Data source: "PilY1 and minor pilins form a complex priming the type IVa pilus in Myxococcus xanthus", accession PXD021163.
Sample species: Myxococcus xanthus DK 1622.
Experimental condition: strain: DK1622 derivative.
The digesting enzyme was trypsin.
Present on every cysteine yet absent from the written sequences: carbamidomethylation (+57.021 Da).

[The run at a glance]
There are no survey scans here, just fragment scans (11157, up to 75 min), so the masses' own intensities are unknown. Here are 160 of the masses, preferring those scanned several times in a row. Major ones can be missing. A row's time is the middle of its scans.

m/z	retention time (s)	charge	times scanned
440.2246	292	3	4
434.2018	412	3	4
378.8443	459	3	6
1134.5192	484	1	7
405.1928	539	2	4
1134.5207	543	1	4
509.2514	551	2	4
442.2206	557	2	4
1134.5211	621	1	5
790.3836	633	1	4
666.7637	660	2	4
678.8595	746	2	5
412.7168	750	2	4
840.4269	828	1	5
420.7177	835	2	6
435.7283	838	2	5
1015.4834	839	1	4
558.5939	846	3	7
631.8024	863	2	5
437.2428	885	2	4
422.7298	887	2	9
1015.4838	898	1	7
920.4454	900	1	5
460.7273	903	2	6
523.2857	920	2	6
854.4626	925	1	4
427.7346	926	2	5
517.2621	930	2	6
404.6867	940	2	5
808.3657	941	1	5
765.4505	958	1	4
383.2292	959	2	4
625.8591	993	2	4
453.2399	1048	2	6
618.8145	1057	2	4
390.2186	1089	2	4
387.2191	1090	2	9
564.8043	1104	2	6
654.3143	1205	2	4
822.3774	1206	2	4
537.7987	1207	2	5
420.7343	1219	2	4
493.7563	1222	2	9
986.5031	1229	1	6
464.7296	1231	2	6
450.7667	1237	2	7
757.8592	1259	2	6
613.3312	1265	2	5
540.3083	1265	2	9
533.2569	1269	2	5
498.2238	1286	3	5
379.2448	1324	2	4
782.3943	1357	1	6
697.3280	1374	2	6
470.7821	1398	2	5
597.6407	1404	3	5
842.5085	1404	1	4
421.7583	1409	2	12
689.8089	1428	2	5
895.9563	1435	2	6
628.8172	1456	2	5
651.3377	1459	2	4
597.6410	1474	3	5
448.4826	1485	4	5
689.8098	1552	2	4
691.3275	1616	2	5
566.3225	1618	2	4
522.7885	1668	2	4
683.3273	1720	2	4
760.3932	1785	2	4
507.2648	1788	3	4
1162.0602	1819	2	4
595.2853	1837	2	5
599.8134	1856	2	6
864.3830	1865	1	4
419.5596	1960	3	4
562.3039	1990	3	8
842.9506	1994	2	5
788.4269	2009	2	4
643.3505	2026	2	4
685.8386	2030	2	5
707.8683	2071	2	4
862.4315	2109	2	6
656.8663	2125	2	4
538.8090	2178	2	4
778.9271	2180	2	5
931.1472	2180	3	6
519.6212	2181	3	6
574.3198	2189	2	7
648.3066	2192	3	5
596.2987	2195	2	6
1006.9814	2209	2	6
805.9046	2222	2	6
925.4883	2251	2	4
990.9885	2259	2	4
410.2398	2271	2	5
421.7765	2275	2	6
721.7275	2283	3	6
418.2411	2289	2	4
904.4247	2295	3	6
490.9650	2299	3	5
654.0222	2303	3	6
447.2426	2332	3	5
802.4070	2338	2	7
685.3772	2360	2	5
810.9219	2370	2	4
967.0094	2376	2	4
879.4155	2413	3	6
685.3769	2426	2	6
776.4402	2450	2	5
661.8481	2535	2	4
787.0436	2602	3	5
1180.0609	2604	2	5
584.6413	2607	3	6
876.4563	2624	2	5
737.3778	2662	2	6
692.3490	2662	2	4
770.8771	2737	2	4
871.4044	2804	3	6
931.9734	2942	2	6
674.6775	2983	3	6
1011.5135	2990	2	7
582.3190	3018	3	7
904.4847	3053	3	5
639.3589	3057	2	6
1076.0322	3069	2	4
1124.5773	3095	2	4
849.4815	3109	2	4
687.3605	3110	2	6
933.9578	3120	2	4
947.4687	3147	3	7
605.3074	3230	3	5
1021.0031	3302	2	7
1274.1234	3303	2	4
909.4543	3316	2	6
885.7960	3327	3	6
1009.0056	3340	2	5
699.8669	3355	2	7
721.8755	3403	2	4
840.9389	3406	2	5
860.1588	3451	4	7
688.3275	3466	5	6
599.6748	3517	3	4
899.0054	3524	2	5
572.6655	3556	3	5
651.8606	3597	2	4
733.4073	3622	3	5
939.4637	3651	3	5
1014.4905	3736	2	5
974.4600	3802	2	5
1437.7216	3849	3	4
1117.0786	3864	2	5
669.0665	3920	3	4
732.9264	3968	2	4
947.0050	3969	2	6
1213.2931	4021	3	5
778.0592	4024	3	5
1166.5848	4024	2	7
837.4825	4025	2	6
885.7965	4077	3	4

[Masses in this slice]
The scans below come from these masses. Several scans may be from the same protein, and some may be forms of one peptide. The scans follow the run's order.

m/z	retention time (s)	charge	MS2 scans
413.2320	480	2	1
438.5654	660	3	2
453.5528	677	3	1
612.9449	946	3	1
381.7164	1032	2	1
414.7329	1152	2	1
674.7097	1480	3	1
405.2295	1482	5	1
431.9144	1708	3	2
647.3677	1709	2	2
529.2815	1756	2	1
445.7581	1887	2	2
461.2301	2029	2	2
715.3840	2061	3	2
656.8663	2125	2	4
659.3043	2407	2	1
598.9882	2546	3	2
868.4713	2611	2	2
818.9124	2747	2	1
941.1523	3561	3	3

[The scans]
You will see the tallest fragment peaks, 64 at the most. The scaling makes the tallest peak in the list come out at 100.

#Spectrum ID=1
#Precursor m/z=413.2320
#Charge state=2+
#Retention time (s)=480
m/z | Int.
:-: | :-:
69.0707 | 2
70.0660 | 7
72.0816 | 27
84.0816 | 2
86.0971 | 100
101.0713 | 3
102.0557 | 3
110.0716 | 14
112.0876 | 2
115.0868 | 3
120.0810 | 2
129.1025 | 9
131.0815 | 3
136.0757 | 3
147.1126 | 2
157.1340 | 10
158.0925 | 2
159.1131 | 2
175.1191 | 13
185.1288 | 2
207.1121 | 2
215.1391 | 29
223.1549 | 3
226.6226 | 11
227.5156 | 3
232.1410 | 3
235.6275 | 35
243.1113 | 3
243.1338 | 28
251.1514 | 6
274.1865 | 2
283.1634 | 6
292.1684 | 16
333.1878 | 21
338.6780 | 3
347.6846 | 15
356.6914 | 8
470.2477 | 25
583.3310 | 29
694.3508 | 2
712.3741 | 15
Possible sequences:
* IELHTGR: 99%
Peak identities: 86.0971 [imm L/I], 102.0557 [imm E], 110.0716 [imm H], 112.0876 [imm R-NH3], 158.0925 [y1-NH3], 175.1191 [y1], 215.1391 [a2], 223.1549 [LH-CO internal], 226.6226 [y4-H2O(2+)], 232.1410 [y2], 235.6275 [y4(2+)], 243.1338 [b2], 251.1514 [LH internal], 283.1634 [y5-H2O(2+)], 292.1684 [y5(2+)], 333.1878 [y3], 347.6846 [y6-H2O(2+)], 356.6914 [y6(2+)], 470.2477 [y4], 583.3310 [y5], 712.3741 [y6]

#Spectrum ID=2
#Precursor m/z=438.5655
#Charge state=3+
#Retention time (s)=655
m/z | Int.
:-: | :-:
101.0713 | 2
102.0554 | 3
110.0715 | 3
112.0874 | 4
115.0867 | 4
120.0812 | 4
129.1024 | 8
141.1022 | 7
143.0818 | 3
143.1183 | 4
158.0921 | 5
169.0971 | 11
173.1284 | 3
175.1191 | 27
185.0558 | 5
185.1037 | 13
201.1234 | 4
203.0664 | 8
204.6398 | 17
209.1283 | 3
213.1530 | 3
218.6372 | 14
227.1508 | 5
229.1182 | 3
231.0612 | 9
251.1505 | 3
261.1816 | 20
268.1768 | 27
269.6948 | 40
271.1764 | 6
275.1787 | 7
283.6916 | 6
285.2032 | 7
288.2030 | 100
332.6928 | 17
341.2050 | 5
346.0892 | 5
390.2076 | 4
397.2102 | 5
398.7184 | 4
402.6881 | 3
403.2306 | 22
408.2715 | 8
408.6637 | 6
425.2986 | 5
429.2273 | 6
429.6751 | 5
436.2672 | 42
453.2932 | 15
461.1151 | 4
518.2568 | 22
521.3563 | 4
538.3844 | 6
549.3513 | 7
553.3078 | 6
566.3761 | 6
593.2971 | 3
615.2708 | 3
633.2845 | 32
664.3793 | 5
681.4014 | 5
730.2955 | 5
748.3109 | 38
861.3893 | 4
Possible sequences:
* KRPALDDDDLR: 99%
Peak identities: 112.0874 [imm R-NH3], 141.1022 [PA-CO internal], 158.0921 [y1-NH3], 169.0971 [PA internal], 175.1191 [y1], 201.1234 [LD-CO internal], 203.0664 [DD-CO internal], 218.6372 [b4-NH3(2+)], 227.1508 [b4(2+)], 229.1182 [LD internal], 231.0612 [DD internal], 268.1768 [b2-NH3], 271.1764 [y2-NH3], 275.1787 [b5-NH3(2+)], 283.6916 [b5(2+)], 285.2032 [b2], 288.2030 [y2], 332.6928 [b6-NH3(2+)], 341.2050 [b6(2+)], 346.0892 [DDD internal], 390.2076 [b7-NH3(2+)], 397.2102 [PALD internal], 398.7184 [b7(2+)], 403.2306 [y3], 425.2986 [a4], 436.2672 [b4-NH3], 453.2932 [b4], 461.1151 [DDDD internal], 518.2568 [y4], 538.3844 [a5], 549.3513 [b5-NH3], 566.3761 [b5], 593.2971 [y10(2+)], 615.2708 [y5-H2O], 633.2845 [y5], 664.3793 [b6-NH3], 681.4014 [b6], 730.2955 [y6-H2O], 748.3109 [y6], 861.3893 [y7]

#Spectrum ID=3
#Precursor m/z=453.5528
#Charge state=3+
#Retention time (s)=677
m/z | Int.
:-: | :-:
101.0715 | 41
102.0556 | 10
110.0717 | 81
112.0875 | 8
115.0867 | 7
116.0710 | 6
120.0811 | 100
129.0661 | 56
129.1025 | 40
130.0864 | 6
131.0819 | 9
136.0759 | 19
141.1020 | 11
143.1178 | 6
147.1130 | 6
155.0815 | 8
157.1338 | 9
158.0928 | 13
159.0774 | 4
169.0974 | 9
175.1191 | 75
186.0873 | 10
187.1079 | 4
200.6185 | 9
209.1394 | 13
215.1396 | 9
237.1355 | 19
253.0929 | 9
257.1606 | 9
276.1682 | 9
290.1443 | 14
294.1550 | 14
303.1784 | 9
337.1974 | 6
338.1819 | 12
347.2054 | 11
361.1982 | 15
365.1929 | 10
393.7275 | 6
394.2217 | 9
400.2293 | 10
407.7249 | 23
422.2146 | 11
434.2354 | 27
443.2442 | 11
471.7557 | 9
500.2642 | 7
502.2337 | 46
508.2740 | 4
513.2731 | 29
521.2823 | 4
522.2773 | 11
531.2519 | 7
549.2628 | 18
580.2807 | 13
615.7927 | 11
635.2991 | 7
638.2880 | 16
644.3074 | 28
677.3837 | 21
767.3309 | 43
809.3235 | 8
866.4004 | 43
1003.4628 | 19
Possible sequences:
* AGAGVHVENAYDR: 99%
Peak identities: 101.0715 [a2], 102.0556 [imm E], 110.0717 [imm H], 112.0875 [imm R-NH3], 129.0661 [b2], 136.0759 [imm Y], 158.0928 [y1-NH3], 175.1191 [y1], 186.0873 [NA internal], 209.1394 [VH-CO internal], 237.1355 [VH internal], 290.1443 [y2], 294.1550 [GVH internal], 338.1819 [b5-H2O], 365.1929 [AGVH internal], 502.2337 [y8(2+)], 580.2807 [y10(2+)], 615.7927 [y11(2+)], 635.2991 [y12-H2O(2+)], 638.2880 [y5], 644.3074 [y12(2+)], 767.3309 [y6], 866.4004 [y7], 1003.4628 [y8]

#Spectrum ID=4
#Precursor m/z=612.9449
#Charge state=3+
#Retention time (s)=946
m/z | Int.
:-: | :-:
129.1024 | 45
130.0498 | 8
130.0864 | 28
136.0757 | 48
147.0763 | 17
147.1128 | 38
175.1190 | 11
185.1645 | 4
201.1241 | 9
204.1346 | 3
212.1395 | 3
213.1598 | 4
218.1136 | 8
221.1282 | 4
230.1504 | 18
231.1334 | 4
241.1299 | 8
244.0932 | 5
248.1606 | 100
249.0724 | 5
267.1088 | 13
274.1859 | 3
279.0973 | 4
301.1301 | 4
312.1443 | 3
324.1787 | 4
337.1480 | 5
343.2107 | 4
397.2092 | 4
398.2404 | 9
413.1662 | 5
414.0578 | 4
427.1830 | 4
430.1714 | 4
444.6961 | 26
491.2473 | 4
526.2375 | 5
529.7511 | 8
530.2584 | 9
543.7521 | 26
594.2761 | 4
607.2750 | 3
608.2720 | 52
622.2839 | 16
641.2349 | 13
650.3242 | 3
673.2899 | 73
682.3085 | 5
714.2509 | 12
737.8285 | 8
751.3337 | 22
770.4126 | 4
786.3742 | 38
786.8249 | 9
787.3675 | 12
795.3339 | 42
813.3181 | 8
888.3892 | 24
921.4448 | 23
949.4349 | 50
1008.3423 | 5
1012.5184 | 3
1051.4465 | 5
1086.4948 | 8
Possible sequences:
* TREGNDLYHEMQDTK: 99%
Peak identities: 129.1024 [y1-H2O], 130.0864 [y1-NH3], 136.0757 [imm Y], 147.1128 [y1], 230.1504 [y2-H2O], 231.1334 [y2-NH3], 241.1299 [b2-NH3], 244.0932 [QD internal], 248.1606 [y2], 267.1088 [HE internal], 301.1301 [YH internal], 337.1480 [b6(2+)], 430.1714 [YHE internal], 444.6961 [y7(2+)], 491.2473 [y4], 526.2375 [y8(2+)], 543.7521 [b9(2+)], 607.2750 [prec-NH3(3+)], 608.2720 [b10(2+)], 622.2839 [y5], 673.2899 [b6], 737.8285 [b12(2+)], 751.3337 [y6], 786.3742 [b7], 786.8249 [b13-NH3(2+)], 795.3339 [b13(2+)], 888.3892 [y7], 921.4448 [a8], 949.4349 [b8], 1051.4465 [y8], 1086.4948 [b9]

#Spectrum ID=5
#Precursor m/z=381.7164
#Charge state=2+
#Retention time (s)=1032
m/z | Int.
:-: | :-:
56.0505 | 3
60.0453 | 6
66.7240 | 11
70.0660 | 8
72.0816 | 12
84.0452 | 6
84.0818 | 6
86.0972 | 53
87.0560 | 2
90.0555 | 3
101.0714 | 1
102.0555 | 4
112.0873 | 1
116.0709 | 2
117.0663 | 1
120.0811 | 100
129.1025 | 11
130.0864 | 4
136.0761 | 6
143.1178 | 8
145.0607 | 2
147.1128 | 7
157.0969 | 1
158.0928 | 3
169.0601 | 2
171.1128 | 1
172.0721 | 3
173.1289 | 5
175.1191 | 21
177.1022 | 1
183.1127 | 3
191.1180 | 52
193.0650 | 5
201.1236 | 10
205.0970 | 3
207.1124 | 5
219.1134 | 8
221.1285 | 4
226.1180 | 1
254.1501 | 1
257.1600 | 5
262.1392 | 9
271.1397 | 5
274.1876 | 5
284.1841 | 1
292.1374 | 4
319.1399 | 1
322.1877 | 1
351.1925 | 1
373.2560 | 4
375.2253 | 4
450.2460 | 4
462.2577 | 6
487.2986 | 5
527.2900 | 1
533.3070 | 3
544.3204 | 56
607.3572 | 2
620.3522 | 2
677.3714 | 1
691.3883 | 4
Possible sequences:
* AFGNVVR: 99%
Peak identities: 72.0816 [imm V], 87.0560 [imm N], 112.0873 [imm R-NH3], 120.0811 [imm F], 158.0928 [y1-NH3], 172.0721 [GN internal], 175.1191 [y1], 177.1022 [FG-CO internal], 191.1180 [a2], 205.0970 [FG internal], 219.1134 [b2], 257.1600 [y2-NH3], 271.1397 [GNV internal], 274.1876 [y2], 319.1399 [FGN internal], 373.2560 [y3], 487.2986 [y4], 527.2900 [y5-NH3], 544.3204 [y5], 691.3883 [y6]

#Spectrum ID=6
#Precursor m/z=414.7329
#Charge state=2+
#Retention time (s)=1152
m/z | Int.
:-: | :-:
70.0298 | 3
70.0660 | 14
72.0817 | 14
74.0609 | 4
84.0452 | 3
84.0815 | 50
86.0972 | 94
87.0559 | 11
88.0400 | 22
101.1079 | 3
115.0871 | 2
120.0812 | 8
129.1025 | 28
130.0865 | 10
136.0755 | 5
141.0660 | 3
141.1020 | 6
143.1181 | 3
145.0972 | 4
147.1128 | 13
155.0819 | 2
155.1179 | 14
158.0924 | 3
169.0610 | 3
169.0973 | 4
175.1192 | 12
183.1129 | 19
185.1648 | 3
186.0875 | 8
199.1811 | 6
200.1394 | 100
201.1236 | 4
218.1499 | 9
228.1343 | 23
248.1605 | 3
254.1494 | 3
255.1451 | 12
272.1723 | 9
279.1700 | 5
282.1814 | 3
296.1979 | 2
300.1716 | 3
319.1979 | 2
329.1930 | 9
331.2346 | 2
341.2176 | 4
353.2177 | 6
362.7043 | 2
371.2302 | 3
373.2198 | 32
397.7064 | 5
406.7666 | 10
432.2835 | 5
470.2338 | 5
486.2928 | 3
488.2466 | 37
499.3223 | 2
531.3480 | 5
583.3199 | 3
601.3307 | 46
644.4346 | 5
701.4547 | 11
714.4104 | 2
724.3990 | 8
Possible sequences:
* NLIDTPR: 99%
Peak identities: 70.0660 [imm P], 74.0609 [imm T], 86.0972 [imm L/I], 87.0559 [a1], 88.0400 [imm D], 158.0924 [y1-NH3], 175.1192 [y1], 200.1394 [a2], 228.1343 [b2], 255.1451 [y2-NH3], 272.1723 [y2], 341.2176 [b3], 373.2198 [y3], 470.2338 [y4-H2O], 488.2466 [y4], 583.3199 [y5-H2O], 601.3307 [y5], 714.4104 [y6]
Likely also present: KGLSLIAK [z=2] - 147.1128 [y1], 218.1499 [y2], 331.2346 [y3], 499.3223 [b5], 531.3480 [y5], 644.4346 [y6], 701.4547 [y7]

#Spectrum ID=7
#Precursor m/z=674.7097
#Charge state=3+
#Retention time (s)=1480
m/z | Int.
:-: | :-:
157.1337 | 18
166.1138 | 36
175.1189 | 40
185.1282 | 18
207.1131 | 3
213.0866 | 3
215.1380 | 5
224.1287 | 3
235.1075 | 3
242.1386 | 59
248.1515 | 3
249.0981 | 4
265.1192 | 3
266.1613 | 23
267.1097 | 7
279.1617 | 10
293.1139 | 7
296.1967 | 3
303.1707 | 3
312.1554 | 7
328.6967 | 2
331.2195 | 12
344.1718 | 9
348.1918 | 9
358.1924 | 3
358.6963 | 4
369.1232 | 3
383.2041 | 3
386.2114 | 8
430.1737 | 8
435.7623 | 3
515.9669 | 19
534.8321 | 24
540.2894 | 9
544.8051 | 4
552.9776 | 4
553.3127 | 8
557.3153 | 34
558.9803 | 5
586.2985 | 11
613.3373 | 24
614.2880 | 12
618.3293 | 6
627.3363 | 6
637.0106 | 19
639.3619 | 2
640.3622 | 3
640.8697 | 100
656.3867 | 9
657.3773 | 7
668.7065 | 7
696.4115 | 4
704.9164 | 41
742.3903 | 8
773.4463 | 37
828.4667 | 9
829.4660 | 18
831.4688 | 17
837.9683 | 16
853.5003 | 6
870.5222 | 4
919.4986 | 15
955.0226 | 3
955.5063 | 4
Possible sequences:
* LAYEHKPDVVTLVPERR: 50%
* IAYEHKPDVVTLVPERR: 50%
The sequence fits with Ile and with Leu.
Peak identities for the first candidate: 157.1337 [a2], 166.1138 [y2(2+)], 175.1189 [y1], 185.1282 [b2], 207.1131 [AY-CO internal], 213.0866 [PD internal], 215.1380 [TL internal], 235.1075 [AY internal], 249.0981 [EH-H2O internal], 265.1192 [YE-CO internal], 266.1613 [HK internal], 267.1097 [EH internal], 279.1617 [y4(2+)], 293.1139 [YE internal], 312.1554 [PDV internal], 328.6967 [y5(2+)], 331.2195 [y2], 348.1918 [b3], 383.2041 [PER internal], 430.1737 [YEH internal], 435.7623 [y7(2+)], 534.8321 [y9(2+)], 540.2894 [y4-NH3], 557.3153 [y4], 558.9803 [y14(3+)], 586.2985 [a5], 613.3373 [y15(3+)], 614.2880 [b5], 618.3293 [b11-H2O(2+)], 627.3363 [b11(2+)], 637.0106 [y16(3+)], 639.3619 [y5-NH3], 640.8697 [y11(2+)], 656.3867 [y5], 668.7065 [prec-H2O(3+)], 696.4115 [y12-NH3(2+)], 704.9164 [y12(2+)], 742.3903 [b6], 773.4463 [y13(2+)], 837.9683 [y14(2+)], 870.5222 [y7], 919.4986 [y15(2+)], 955.0226 [y16(2+)]

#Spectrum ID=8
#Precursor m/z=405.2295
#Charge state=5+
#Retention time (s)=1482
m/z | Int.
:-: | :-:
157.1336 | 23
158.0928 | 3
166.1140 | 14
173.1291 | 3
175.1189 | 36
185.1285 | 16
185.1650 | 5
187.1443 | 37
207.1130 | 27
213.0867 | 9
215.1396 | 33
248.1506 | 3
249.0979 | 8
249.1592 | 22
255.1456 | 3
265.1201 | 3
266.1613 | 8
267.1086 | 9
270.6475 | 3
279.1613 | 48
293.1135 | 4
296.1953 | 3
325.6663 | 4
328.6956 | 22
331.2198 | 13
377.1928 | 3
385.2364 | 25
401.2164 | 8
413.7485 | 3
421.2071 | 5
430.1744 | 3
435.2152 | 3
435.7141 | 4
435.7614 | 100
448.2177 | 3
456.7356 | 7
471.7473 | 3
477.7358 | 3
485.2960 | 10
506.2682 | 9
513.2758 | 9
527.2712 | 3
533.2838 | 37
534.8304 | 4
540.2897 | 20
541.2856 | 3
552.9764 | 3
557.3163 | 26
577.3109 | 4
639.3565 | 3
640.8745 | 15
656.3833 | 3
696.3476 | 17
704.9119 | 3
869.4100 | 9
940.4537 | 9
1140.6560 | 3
Possible sequences:
* LAYEHKPDVVTLVPERR: 50%
* IAYEHKPDVVTLVPERR: 50%
The sequence fits with Ile and with Leu.
Peak identities for the first candidate: 157.1336 [a2], 158.0928 [y1-NH3], 166.1140 [y2(2+)], 175.1189 [y1], 185.1285 [b2], 187.1443 [TL-CO internal], 213.0867 [PD internal], 215.1396 [TL internal], 249.0979 [EH-H2O internal], 265.1201 [YE-CO internal], 266.1613 [HK internal], 267.1086 [EH internal], 270.6475 [y4-NH3(2+)], 279.1613 [y4(2+)], 293.1135 [YE internal], 328.6956 [y5(2+)], 331.2198 [y2], 385.2364 [y6(2+)], 430.1744 [YEH internal], 435.7614 [y7(2+)], 477.7358 [b8(2+)], 485.2960 [y8(2+)], 527.2712 [b9(2+)], 534.8304 [y9(2+)], 540.2897 [y4-NH3], 557.3163 [y4], 639.3565 [y5-NH3], 640.8745 [y11(2+)], 656.3833 [y5], 704.9119 [y12(2+)]

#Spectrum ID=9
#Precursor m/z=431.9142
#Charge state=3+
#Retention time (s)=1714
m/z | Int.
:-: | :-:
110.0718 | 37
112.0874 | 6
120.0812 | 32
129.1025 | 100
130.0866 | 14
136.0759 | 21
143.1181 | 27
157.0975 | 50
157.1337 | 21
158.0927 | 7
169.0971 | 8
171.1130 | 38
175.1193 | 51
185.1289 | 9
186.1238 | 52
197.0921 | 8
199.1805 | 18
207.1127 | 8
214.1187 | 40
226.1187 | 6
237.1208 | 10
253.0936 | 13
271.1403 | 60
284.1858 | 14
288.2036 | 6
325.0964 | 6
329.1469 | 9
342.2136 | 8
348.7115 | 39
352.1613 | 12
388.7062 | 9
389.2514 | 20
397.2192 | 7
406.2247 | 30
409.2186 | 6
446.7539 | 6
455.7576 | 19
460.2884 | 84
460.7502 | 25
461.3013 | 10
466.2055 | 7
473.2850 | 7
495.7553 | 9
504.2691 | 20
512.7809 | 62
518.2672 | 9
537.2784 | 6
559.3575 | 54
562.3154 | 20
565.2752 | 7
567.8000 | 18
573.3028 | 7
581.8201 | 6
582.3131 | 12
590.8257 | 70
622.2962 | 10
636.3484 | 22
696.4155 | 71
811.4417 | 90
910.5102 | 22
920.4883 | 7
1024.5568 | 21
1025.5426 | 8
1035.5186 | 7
Possible sequences:
* LGVNVDHVATLR: 99%
Peak identities: 110.0718 [imm H], 112.0874 [imm R-NH3], 129.1025 [GV-CO internal], 143.1181 [a2], 157.0975 [GV internal], 158.0927 [y1-NH3], 171.1130 [b2], 175.1193 [y1], 186.1238 [y3-H2O(2+)], 214.1187 [VN internal], 253.0936 [DH internal], 271.1403 [GVN internal], 288.2036 [y2], 329.1469 [NVD internal], 348.7115 [y6(2+)], 352.1613 [VDH internal], 389.2514 [y3], 397.2192 [y7-H2O(2+)], 406.2247 [y7(2+)], 409.2186 [b8-NH3(2+)], 446.7539 [y8-H2O(2+)], 455.7576 [y8(2+)], 460.2884 [y4], 466.2055 [NVDH internal], 504.2691 [y9-NH3(2+)], 512.7809 [y9(2+)], 559.3575 [y5], 562.3154 [y10(2+)], 581.8201 [y11-H2O(2+)], 582.3131 [y11-NH3(2+)], 590.8257 [y11(2+)], 696.4155 [y6], 811.4417 [y7], 910.5102 [y8], 1024.5568 [y9]

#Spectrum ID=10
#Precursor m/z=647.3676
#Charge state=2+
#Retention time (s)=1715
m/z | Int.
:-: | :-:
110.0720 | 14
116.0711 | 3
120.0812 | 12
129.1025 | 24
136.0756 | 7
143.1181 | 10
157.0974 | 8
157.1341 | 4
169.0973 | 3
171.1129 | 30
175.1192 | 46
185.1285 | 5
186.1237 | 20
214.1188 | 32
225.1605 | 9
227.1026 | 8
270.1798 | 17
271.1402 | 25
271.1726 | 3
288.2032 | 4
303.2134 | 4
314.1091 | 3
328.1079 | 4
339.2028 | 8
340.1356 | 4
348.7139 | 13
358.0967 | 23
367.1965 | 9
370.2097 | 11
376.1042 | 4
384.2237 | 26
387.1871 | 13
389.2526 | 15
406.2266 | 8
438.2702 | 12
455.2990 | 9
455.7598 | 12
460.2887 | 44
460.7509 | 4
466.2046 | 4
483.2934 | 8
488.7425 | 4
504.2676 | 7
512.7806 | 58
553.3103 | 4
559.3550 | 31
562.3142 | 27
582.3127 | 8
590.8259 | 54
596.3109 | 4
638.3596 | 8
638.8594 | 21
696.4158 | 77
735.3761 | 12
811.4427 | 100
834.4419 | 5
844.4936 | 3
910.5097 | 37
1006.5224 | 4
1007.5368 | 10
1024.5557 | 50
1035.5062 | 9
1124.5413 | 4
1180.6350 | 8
The same neutral mass as scan 9, at another charge and at about the same time. Recurring here: scan 9's y7, y7(2+), y8, y8(2+), y9, y9(2+), y10(2+) and y11(2+).
Possible sequences:
* LGVNVDHVATLR: 99%
Peak identities: 110.0720 [imm H], 129.1025 [GV-CO internal], 143.1181 [a2], 157.0974 [GV internal], 171.1129 [b2], 175.1192 [y1], 186.1237 [VN-CO internal], 214.1188 [VN internal], 270.1798 [b3], 271.1402 [GVN internal], 288.2032 [y2], 348.7139 [y6(2+)], 367.1965 [b4-NH3], 370.2097 [GVNV internal], 384.2237 [b4], 389.2526 [y3], 406.2266 [y7(2+)], 455.2990 [a5], 455.7598 [y8(2+)], 460.2887 [y4], 466.2046 [NVDH internal], 483.2934 [b5], 504.2676 [y9-NH3(2+)], 512.7806 [y9(2+)], 553.3103 [y10-H2O(2+)], 559.3550 [y5], 562.3142 [y10(2+)], 582.3127 [y11-NH3(2+)], 590.8259 [y11(2+)], 638.3596 [prec-H2O(2+)], 638.8594 [prec-NH3(2+)], 696.4158 [y6], 735.3761 [b7], 811.4427 [y7], 834.4419 [b8], 910.5097 [y8], 1006.5224 [b10], 1007.5368 [y9-NH3], 1024.5557 [y9], 1180.6350 [y11]

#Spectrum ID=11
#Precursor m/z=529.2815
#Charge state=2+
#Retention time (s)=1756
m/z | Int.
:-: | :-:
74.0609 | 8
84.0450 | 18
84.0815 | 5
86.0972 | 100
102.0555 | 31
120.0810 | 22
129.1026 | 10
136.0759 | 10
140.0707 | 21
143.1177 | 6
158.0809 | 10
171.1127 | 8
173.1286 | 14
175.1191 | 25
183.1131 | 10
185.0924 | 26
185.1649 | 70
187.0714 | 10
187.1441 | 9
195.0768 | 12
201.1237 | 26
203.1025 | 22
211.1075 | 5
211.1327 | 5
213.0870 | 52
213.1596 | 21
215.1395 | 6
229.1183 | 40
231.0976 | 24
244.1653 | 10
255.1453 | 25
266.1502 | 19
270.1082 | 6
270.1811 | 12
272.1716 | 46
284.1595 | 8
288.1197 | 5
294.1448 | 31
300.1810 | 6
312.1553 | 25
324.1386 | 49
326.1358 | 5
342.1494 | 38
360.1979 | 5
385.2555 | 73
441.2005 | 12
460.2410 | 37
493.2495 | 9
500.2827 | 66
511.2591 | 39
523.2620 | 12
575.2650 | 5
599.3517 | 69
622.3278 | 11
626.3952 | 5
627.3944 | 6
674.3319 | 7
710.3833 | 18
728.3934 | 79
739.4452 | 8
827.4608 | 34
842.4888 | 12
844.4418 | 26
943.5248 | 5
Possible sequences:
* ETVEVDLPR: 99%
Peak identities: 74.0609 [imm T], 84.0450 [imm E-H2O], 86.0972 [imm L/I], 102.0555 [a1], 173.1286 [TV-CO internal], 175.1191 [y1], 183.1131 [TV-H2O internal], 201.1237 [TV internal], 203.1025 [a2], 211.1075 [VE-H2O internal], 213.0870 [b2-H2O], 229.1183 [VE internal], 231.0976 [b2], 255.1453 [y2-NH3], 272.1716 [y2], 300.1810 [y5(2+)], 312.1553 [b3-H2O], 385.2555 [y3], 441.2005 [b4-H2O], 500.2827 [y4], 599.3517 [y5], 710.3833 [y6-H2O], 728.3934 [y6], 827.4608 [y7]

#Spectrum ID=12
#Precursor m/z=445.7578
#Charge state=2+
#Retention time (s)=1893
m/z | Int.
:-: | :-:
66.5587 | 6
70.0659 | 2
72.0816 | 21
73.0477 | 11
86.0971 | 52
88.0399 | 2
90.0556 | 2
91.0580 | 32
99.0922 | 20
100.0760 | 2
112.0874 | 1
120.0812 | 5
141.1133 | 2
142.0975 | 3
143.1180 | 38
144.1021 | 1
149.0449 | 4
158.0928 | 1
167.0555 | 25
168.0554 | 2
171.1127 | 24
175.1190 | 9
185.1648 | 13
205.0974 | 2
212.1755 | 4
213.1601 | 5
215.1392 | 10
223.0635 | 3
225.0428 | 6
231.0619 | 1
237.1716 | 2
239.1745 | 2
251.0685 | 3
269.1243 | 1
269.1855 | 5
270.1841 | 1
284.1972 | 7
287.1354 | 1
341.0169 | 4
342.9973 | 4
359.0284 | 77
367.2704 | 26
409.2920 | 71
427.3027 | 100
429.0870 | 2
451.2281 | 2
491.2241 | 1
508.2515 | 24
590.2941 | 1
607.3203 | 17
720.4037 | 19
Possible sequences:
* AVLVGFER: 99%
Peak identities: 72.0816 [imm V], 86.0971 [imm L/I], 112.0874 [imm R-NH3], 120.0812 [imm F], 143.1180 [a2], 158.0928 [y1-NH3], 171.1127 [b2], 175.1190 [y1], 284.1972 [b3], 287.1354 [y2-NH3], 451.2281 [y3], 491.2241 [y4-NH3], 508.2515 [y4], 590.2941 [y5-NH3], 607.3203 [y5], 720.4037 [y6]

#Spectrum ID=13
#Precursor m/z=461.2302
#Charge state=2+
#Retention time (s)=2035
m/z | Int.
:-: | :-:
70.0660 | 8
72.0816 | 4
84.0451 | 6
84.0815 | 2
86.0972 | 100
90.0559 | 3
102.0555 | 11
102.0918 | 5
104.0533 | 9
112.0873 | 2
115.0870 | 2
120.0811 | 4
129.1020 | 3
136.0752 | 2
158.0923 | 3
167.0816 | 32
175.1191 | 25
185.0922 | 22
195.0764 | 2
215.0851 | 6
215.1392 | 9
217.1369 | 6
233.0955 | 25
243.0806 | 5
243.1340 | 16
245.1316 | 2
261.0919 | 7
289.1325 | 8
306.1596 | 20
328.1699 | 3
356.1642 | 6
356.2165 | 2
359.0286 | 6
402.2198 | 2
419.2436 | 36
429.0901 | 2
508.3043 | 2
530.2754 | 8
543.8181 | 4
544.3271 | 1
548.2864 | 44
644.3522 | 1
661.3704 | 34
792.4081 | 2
Possible sequences:
* EMLEIMR: 50%
* EMLELMR: 50%
The sequence fits with Ile and with Leu.
Peak identities for the first candidate: 84.0451 [imm E-H2O], 86.0972 [imm L/I], 102.0555 [a1], 104.0533 [imm M], 112.0873 [imm R-NH3], 158.0923 [y1-NH3], 175.1191 [y1], 215.1392 [LE-CO internal], 217.1369 [ML-CO internal], 233.0955 [a2], 243.0806 [b2-H2O], 243.1340 [LE internal], 245.1316 [ML internal], 261.0919 [b2], 289.1325 [y2-NH3], 306.1596 [y2], 356.1642 [b3-H2O], 356.2165 [LEI internal], 402.2198 [y3-NH3], 419.2436 [y3], 530.2754 [y4-H2O], 548.2864 [y4], 661.3704 [y5], 792.4081 [y6]

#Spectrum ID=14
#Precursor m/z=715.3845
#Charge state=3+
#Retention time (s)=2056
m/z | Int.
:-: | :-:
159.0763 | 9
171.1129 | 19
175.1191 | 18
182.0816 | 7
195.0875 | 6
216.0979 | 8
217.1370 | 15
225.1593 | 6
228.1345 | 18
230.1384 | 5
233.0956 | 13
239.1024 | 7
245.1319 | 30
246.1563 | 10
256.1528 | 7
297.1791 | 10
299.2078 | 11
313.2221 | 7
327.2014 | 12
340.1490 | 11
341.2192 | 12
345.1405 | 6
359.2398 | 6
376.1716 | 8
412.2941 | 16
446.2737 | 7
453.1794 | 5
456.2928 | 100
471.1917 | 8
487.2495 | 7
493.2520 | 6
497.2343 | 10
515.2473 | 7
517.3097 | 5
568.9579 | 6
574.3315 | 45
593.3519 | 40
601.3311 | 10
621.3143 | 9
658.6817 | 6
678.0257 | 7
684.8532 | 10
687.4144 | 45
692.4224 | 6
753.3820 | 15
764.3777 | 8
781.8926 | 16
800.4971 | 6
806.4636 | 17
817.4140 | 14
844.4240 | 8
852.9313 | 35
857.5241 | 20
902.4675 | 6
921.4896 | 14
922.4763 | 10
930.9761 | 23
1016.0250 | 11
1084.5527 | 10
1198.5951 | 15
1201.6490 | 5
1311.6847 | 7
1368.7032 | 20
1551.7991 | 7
Possible sequences:
* LGLGVAAGHGLNYDNVHPIAR: 99%
Peak identities: 171.1129 [b2], 175.1191 [y1], 195.0875 [GH internal], 228.1345 [LN internal], 246.1563 [y2], 297.1791 [y5(2+)], 313.2221 [a4], 327.2014 [GLGV internal], 341.2192 [b4], 359.2398 [y3], 456.2928 [y4], 593.3519 [y5], 658.6817 [y19(3+)], 684.8532 [y12(2+)], 692.4224 [y6], 753.3820 [y13(2+)], 781.8926 [y14(2+)], 806.4636 [y7], 817.4140 [y15(2+)], 844.4240 [y16-NH3(2+)], 852.9313 [y16(2+)], 902.4675 [y17(2+)], 921.4896 [y8], 930.9761 [y18(2+)], 1016.0250 [y20(2+)], 1084.5527 [y9], 1198.5951 [y10], 1311.6847 [y11], 1368.7032 [y12], 1551.7991 [b16]

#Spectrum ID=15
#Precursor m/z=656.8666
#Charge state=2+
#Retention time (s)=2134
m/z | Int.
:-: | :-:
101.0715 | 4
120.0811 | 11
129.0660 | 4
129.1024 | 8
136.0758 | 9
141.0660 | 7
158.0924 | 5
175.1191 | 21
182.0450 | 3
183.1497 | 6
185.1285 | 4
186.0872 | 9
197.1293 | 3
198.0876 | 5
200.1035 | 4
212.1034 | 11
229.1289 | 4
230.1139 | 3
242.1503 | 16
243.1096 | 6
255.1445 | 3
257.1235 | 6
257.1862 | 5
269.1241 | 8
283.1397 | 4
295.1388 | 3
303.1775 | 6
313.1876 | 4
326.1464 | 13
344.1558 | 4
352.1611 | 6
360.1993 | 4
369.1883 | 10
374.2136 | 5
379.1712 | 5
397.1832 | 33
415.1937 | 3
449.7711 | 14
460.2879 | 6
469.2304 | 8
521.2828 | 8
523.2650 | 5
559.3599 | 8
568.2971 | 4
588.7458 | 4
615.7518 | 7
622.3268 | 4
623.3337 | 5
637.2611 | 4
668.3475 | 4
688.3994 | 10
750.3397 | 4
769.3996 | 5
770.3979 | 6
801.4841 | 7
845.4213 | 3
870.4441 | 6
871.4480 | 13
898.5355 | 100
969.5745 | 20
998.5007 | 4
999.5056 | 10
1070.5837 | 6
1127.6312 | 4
Possible sequences:
* GGAGTAPLEVTALR: 99%
Peak identities: 101.0715 [GA-CO internal], 129.0660 [GA internal], 158.0924 [a3], 175.1191 [y1], 185.1285 [AL internal], 186.0872 [b3], 212.1034 [AGT-H2O internal], 230.1139 [AGT internal], 243.1096 [b4], 326.1464 [b5-H2O], 344.1558 [b5], 397.1832 [b6-H2O], 415.1937 [b6], 449.7711 [y8(2+)], 460.2879 [y4], 559.3599 [y5], 688.3994 [y6], 801.4841 [y7], 898.5355 [y8], 969.5745 [y9]

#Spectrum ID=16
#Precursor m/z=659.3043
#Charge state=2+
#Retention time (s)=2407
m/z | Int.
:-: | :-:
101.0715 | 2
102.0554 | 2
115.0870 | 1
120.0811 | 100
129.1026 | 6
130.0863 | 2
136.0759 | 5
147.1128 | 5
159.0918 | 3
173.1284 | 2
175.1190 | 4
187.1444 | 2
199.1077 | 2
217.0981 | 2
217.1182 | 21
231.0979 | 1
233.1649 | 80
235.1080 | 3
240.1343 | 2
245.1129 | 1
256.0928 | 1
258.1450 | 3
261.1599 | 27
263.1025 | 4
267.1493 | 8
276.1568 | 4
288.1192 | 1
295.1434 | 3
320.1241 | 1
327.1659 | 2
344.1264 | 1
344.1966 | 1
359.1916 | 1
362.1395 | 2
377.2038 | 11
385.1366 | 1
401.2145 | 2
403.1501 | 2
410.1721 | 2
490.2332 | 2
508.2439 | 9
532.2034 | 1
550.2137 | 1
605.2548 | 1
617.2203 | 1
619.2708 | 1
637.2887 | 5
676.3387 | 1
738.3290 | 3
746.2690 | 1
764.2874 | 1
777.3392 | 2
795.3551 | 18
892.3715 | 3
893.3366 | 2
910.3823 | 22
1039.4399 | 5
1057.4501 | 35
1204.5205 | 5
Possible sequences:
* LFFDGTEMTEK: 99%
Peak identities: 102.0554 [imm E], 120.0811 [imm F], 129.1026 [y1-H2O], 130.0863 [y1-NH3], 147.1128 [y1], 231.0979 [TE internal], 233.1649 [a2], 235.1080 [FD-CO internal], 258.1450 [y2-H2O], 261.1599 [b2], 263.1025 [FD internal], 267.1493 [FF-CO internal], 276.1568 [y2], 288.1192 [GTE internal], 295.1434 [FF internal], 320.1241 [FDG internal], 344.1264 [TEM-H2O internal], 359.1916 [y3-H2O], 362.1395 [TEM internal], 377.2038 [y3], 410.1721 [FFD internal], 490.2332 [y4-H2O], 508.2439 [y4], 619.2708 [y5-H2O], 637.2887 [y5], 738.3290 [y6], 777.3392 [y7-H2O], 795.3551 [y7], 892.3715 [y8-H2O], 910.3823 [y8], 1039.4399 [y9-H2O], 1057.4501 [y9], 1204.5205 [y10]

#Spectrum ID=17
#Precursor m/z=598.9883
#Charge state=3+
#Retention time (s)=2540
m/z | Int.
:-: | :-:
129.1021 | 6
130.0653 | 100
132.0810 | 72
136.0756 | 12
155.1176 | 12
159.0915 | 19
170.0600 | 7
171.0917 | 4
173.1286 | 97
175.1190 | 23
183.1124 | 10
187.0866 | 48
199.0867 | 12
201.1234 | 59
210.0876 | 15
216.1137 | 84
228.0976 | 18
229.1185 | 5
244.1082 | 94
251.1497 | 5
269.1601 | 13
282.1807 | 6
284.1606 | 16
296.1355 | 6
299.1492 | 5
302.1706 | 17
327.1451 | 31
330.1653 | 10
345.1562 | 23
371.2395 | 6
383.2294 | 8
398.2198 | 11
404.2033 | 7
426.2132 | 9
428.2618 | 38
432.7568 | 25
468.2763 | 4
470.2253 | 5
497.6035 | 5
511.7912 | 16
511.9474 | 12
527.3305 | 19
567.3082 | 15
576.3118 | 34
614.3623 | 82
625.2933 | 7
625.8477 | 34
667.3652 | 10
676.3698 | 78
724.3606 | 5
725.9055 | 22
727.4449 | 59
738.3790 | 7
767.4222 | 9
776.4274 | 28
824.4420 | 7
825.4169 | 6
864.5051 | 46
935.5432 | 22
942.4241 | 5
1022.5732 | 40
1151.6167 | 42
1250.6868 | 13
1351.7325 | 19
Possible sequences:
* GWTVTVESAHLSVGPVR: 99%
Peak identities: 159.0915 [imm W], 173.1286 [TV-CO internal], 175.1190 [y1], 183.1124 [TV-H2O internal], 201.1234 [TV internal], 216.1137 [a2], 229.1185 [VE internal], 244.1082 [b2], 251.1497 [HL internal], 284.1606 [TVT-H2O internal], 296.1355 [SAH internal], 302.1706 [TVT internal], 327.1451 [b3-H2O], 330.1653 [TVE internal], 345.1562 [b3], 371.2395 [y3], 426.2132 [b4-H2O], 428.2618 [y4], 432.7568 [y8(2+)], 468.2763 [y9(2+)], 511.7912 [y10(2+)], 527.3305 [y5], 567.3082 [y11-H2O(2+)], 576.3118 [y11(2+)], 614.3623 [y6], 625.8477 [y12(2+)], 667.3652 [y13-H2O(2+)], 676.3698 [y13(2+)], 725.9055 [y14(2+)], 727.4449 [y7], 767.4222 [y15-H2O(2+)], 776.4274 [y15(2+)], 864.5051 [y8], 935.5432 [y9], 1022.5732 [y10], 1151.6167 [y11], 1250.6868 [y12], 1351.7325 [y13]

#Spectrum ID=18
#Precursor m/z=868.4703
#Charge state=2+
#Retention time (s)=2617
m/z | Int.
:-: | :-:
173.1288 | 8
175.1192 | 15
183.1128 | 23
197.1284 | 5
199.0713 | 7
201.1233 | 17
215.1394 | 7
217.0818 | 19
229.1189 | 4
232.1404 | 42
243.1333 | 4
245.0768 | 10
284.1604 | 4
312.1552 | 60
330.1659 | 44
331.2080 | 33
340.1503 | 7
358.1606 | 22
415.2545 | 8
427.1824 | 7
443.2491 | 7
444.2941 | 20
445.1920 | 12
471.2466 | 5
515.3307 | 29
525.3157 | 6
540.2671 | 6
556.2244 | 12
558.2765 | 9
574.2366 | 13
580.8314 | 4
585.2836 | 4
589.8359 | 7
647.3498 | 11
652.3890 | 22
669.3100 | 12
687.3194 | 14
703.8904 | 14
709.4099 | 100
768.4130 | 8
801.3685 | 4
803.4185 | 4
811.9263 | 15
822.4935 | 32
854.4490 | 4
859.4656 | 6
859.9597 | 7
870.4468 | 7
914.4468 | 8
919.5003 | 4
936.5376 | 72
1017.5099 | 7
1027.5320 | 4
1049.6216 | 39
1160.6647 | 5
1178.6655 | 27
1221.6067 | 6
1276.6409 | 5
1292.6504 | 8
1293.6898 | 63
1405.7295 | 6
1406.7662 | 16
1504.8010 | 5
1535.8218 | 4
Possible sequences:
* ISEIDELNIGHAIVGR: 99%
Peak identities: 173.1288 [a2], 175.1192 [y1], 183.1128 [b2-H2O], 199.0713 [SE-H2O internal], 201.1233 [b2], 215.1394 [EI-CO internal], 217.0818 [SE internal], 229.1189 [ID internal], 232.1404 [y2], 243.1333 [EI internal], 245.0768 [DE internal], 312.1552 [b3-H2O], 330.1659 [b3], 331.2080 [y3], 340.1503 [EID-H2O internal], 358.1606 [EID internal], 415.2545 [a4], 443.2491 [b4], 444.2941 [y4], 445.1920 [SEID internal], 471.2466 [IDEL internal], 515.3307 [y5], 525.3157 [y10(2+)], 540.2671 [b5-H2O], 558.2765 [b5], 580.8314 [y11-H2O(2+)], 589.8359 [y11(2+)], 647.3498 [y12(2+)], 652.3890 [y6], 669.3100 [b6-H2O], 687.3194 [b6], 703.8904 [y13(2+)], 709.4099 [y7], 768.4130 [y14(2+)], 803.4185 [y15-NH3(2+)], 811.9263 [y15(2+)], 822.4935 [y8], 859.4656 [prec-H2O(2+)], 859.9597 [prec-NH3(2+)], 914.4468 [b8], 936.5376 [y9], 1027.5320 [b9], 1049.6216 [y10], 1178.6655 [y11], 1221.6067 [b11], 1292.6504 [b12], 1293.6898 [y12], 1405.7295 [b13], 1406.7662 [y13], 1504.8010 [b14], 1535.8218 [y14]

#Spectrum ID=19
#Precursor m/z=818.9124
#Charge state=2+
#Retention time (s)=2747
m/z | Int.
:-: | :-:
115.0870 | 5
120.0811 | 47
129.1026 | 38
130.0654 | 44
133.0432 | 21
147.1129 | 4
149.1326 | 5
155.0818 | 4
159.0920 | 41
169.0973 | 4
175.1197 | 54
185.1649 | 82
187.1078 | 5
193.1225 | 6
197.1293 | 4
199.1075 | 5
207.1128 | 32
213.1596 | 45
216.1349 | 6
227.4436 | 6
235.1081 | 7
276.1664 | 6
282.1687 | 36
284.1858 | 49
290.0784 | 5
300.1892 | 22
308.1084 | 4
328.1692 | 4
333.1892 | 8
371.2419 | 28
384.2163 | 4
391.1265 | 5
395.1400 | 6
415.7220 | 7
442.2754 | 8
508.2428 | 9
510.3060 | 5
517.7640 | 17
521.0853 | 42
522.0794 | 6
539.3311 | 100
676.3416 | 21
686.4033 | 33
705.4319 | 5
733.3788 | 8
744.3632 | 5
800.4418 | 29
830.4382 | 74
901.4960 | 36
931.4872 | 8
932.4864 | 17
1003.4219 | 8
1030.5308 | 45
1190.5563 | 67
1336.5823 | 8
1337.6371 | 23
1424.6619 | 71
Possible sequences:
* LVSFCETNFPAPVR: 99%
Peak identities: 120.0811 [imm F], 133.0432 [imm C(cam)], 169.0973 [PA internal], 175.1197 [y1], 185.1649 [a2], 187.1078 [VS internal], 197.1293 [PV internal], 207.1128 [SF-CO internal], 213.1596 [b2], 235.1081 [SF internal], 290.0784 [CE internal], 300.1892 [b3], 308.1084 [FC internal], 371.2419 [y3], 391.1265 [CET internal], 395.1400 [SFC internal], 442.2754 [y4], 539.3311 [y5], 686.4033 [y6], 800.4418 [y7], 901.4960 [y8], 1030.5308 [y9], 1190.5563 [y10], 1337.6371 [y11], 1424.6619 [y12]

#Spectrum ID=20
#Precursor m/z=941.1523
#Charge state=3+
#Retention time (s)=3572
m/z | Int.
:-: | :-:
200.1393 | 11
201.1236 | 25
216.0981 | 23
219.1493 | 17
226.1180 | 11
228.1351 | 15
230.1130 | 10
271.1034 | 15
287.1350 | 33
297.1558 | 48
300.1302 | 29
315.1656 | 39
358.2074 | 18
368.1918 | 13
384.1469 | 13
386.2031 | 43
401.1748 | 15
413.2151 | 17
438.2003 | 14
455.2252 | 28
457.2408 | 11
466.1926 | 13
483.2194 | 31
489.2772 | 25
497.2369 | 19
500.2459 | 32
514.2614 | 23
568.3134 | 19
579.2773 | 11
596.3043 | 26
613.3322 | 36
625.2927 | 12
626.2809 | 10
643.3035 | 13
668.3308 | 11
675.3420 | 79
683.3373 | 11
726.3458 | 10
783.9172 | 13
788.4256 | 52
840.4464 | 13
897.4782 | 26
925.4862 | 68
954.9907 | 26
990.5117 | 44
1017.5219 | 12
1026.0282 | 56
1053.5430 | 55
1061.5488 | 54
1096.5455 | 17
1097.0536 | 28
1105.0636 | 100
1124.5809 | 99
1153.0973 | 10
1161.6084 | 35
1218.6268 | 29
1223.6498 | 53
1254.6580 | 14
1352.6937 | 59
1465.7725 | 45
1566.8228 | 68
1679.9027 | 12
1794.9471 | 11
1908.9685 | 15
Possible sequences:
* VTNANLSAAADNLTLEVAQHLGENTVR: 99%
Peak identities: 200.1393 [NL-CO internal], 201.1236 [b2], 216.0981 [TN internal], 228.1351 [NL internal], 230.1130 [SAA internal], 287.1350 [TNA internal], 297.1558 [b3-H2O], 300.1302 [NAN internal], 315.1656 [b3], 358.2074 [y3-NH3], 368.1918 [b4-H2O], 386.2031 [b4], 401.1748 [TNAN internal], 413.2151 [NANL internal], 483.2194 [b5-NH3], 489.2772 [y4], 500.2459 [b5], 596.3043 [b6-NH3], 613.3322 [b6], 668.3308 [y12-NH3(2+)], 675.3420 [y6], 683.3373 [b7-NH3], 783.9172 [y14(2+)], 788.4256 [y7], 897.4782 [y16(2+)], 925.4862 [y8], 954.9907 [y17(2+)], 990.5117 [y18(2+)], 1017.5219 [b20(2+)], 1026.0282 [y19(2+)], 1053.5430 [y9], 1061.5488 [y20(2+)], 1096.5455 [y21-NH3(2+)], 1097.0536 [y21-NH3(2+) iso1], 1105.0636 [y21(2+)], 1124.5809 [y10], 1153.0973 [y22-NH3(2+)], 1161.6084 [y22(2+)], 1218.6268 [y23(2+)], 1223.6498 [y11], 1352.6937 [y12], 1465.7725 [y13], 1566.8228 [y14], 1679.9027 [y15], 1908.9685 [y17]

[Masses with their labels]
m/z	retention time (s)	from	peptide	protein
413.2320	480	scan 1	IELHTGR	pdxJ
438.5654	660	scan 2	KRPALDDDDLR	PEGA domain-containing protein (Q1D0E3)
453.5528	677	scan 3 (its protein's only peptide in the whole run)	AGAGVHVENAYDR	Uncharacterized protein (Q1D8E7) (rests on one peptide)
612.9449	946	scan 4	TREGNDLYHEMQDTK	atpD
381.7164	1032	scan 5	AFGNVVR	TonB-dependent receptor (Q1CX48)
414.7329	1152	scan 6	NLIDTPR	TonB-dependent receptor (Q1CX48)
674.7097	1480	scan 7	LAYEHKPDVVTLVPERR (I or L uncertain)	pdxJ
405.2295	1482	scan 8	LAYEHKPDVVTLVPERR (I or L uncertain)	pdxJ
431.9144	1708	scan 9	LGVNVDHVATLR	pdxJ
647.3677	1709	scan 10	LGVNVDHVATLR	pdxJ
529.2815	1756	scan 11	ETVEVDLPR	Transport energizing protein, ExbD/TolR family (Q1CYB7)
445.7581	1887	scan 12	AVLVGFER	pdxJ
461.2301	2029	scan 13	EMLEIMR (I or L uncertain)	pdxJ
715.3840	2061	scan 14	LGLGVAAGHGLNYDNVHPIAR	pdxJ
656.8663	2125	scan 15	GGAGTAPLEVTALR	PEGA domain-containing protein (Q1D0E3)
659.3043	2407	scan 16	LFFDGTEMTEK	Transport energizing protein, ExbD/TolR family (Q1CYB7)
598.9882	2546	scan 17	GWTVTVESAHLSVGPVR	Lipoprotein (Q1CVX8)
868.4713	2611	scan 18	ISEIDELNIGHAIVGR	pdxJ
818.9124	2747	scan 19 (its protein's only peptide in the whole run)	LVSFCETNFPAPVR	NYN domain-containing protein (Q1CXQ5) (rests on one peptide)
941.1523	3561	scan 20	VTNANLSAAADNLTLEVAQHLGENTVR	atpD

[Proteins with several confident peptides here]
- Scans 1, 7, 8, 9, 10, 12, 13, 14 and 18: 7 peptides of Pyridoxine 5'-phosphate synthase (pdxJ, Q1D499). These scans cover residues 11-22, 87-103, 157-163, 190-234 and 238-244 of its 247 residues.
- Scans 2 and 15: 2 peptides of PEGA domain-containing protein (MXAN_5743, Q1D0E3). These scans cover residues 323-336 and 596-606 of its 608 residues.
- Scans 4 and 20: 2 peptides of ATP synthase subunit beta (atpD, Q1CX36). These scans cover residues 37-63 and 194-208 of its 481 residues.
- Scans 5 and 6: 2 peptides of TonB-dependent receptor (MXAN_6911, Q1CX48). These scans cover residues 501-507 and 545-551 of its 664 residues.
- Scans 11 and 16: 2 peptides of Transport energizing protein, ExbD/TolR family (MXAN_6484, Q1CYB7). These scans cover residues 41-49 and 71-81 of its 144 residues.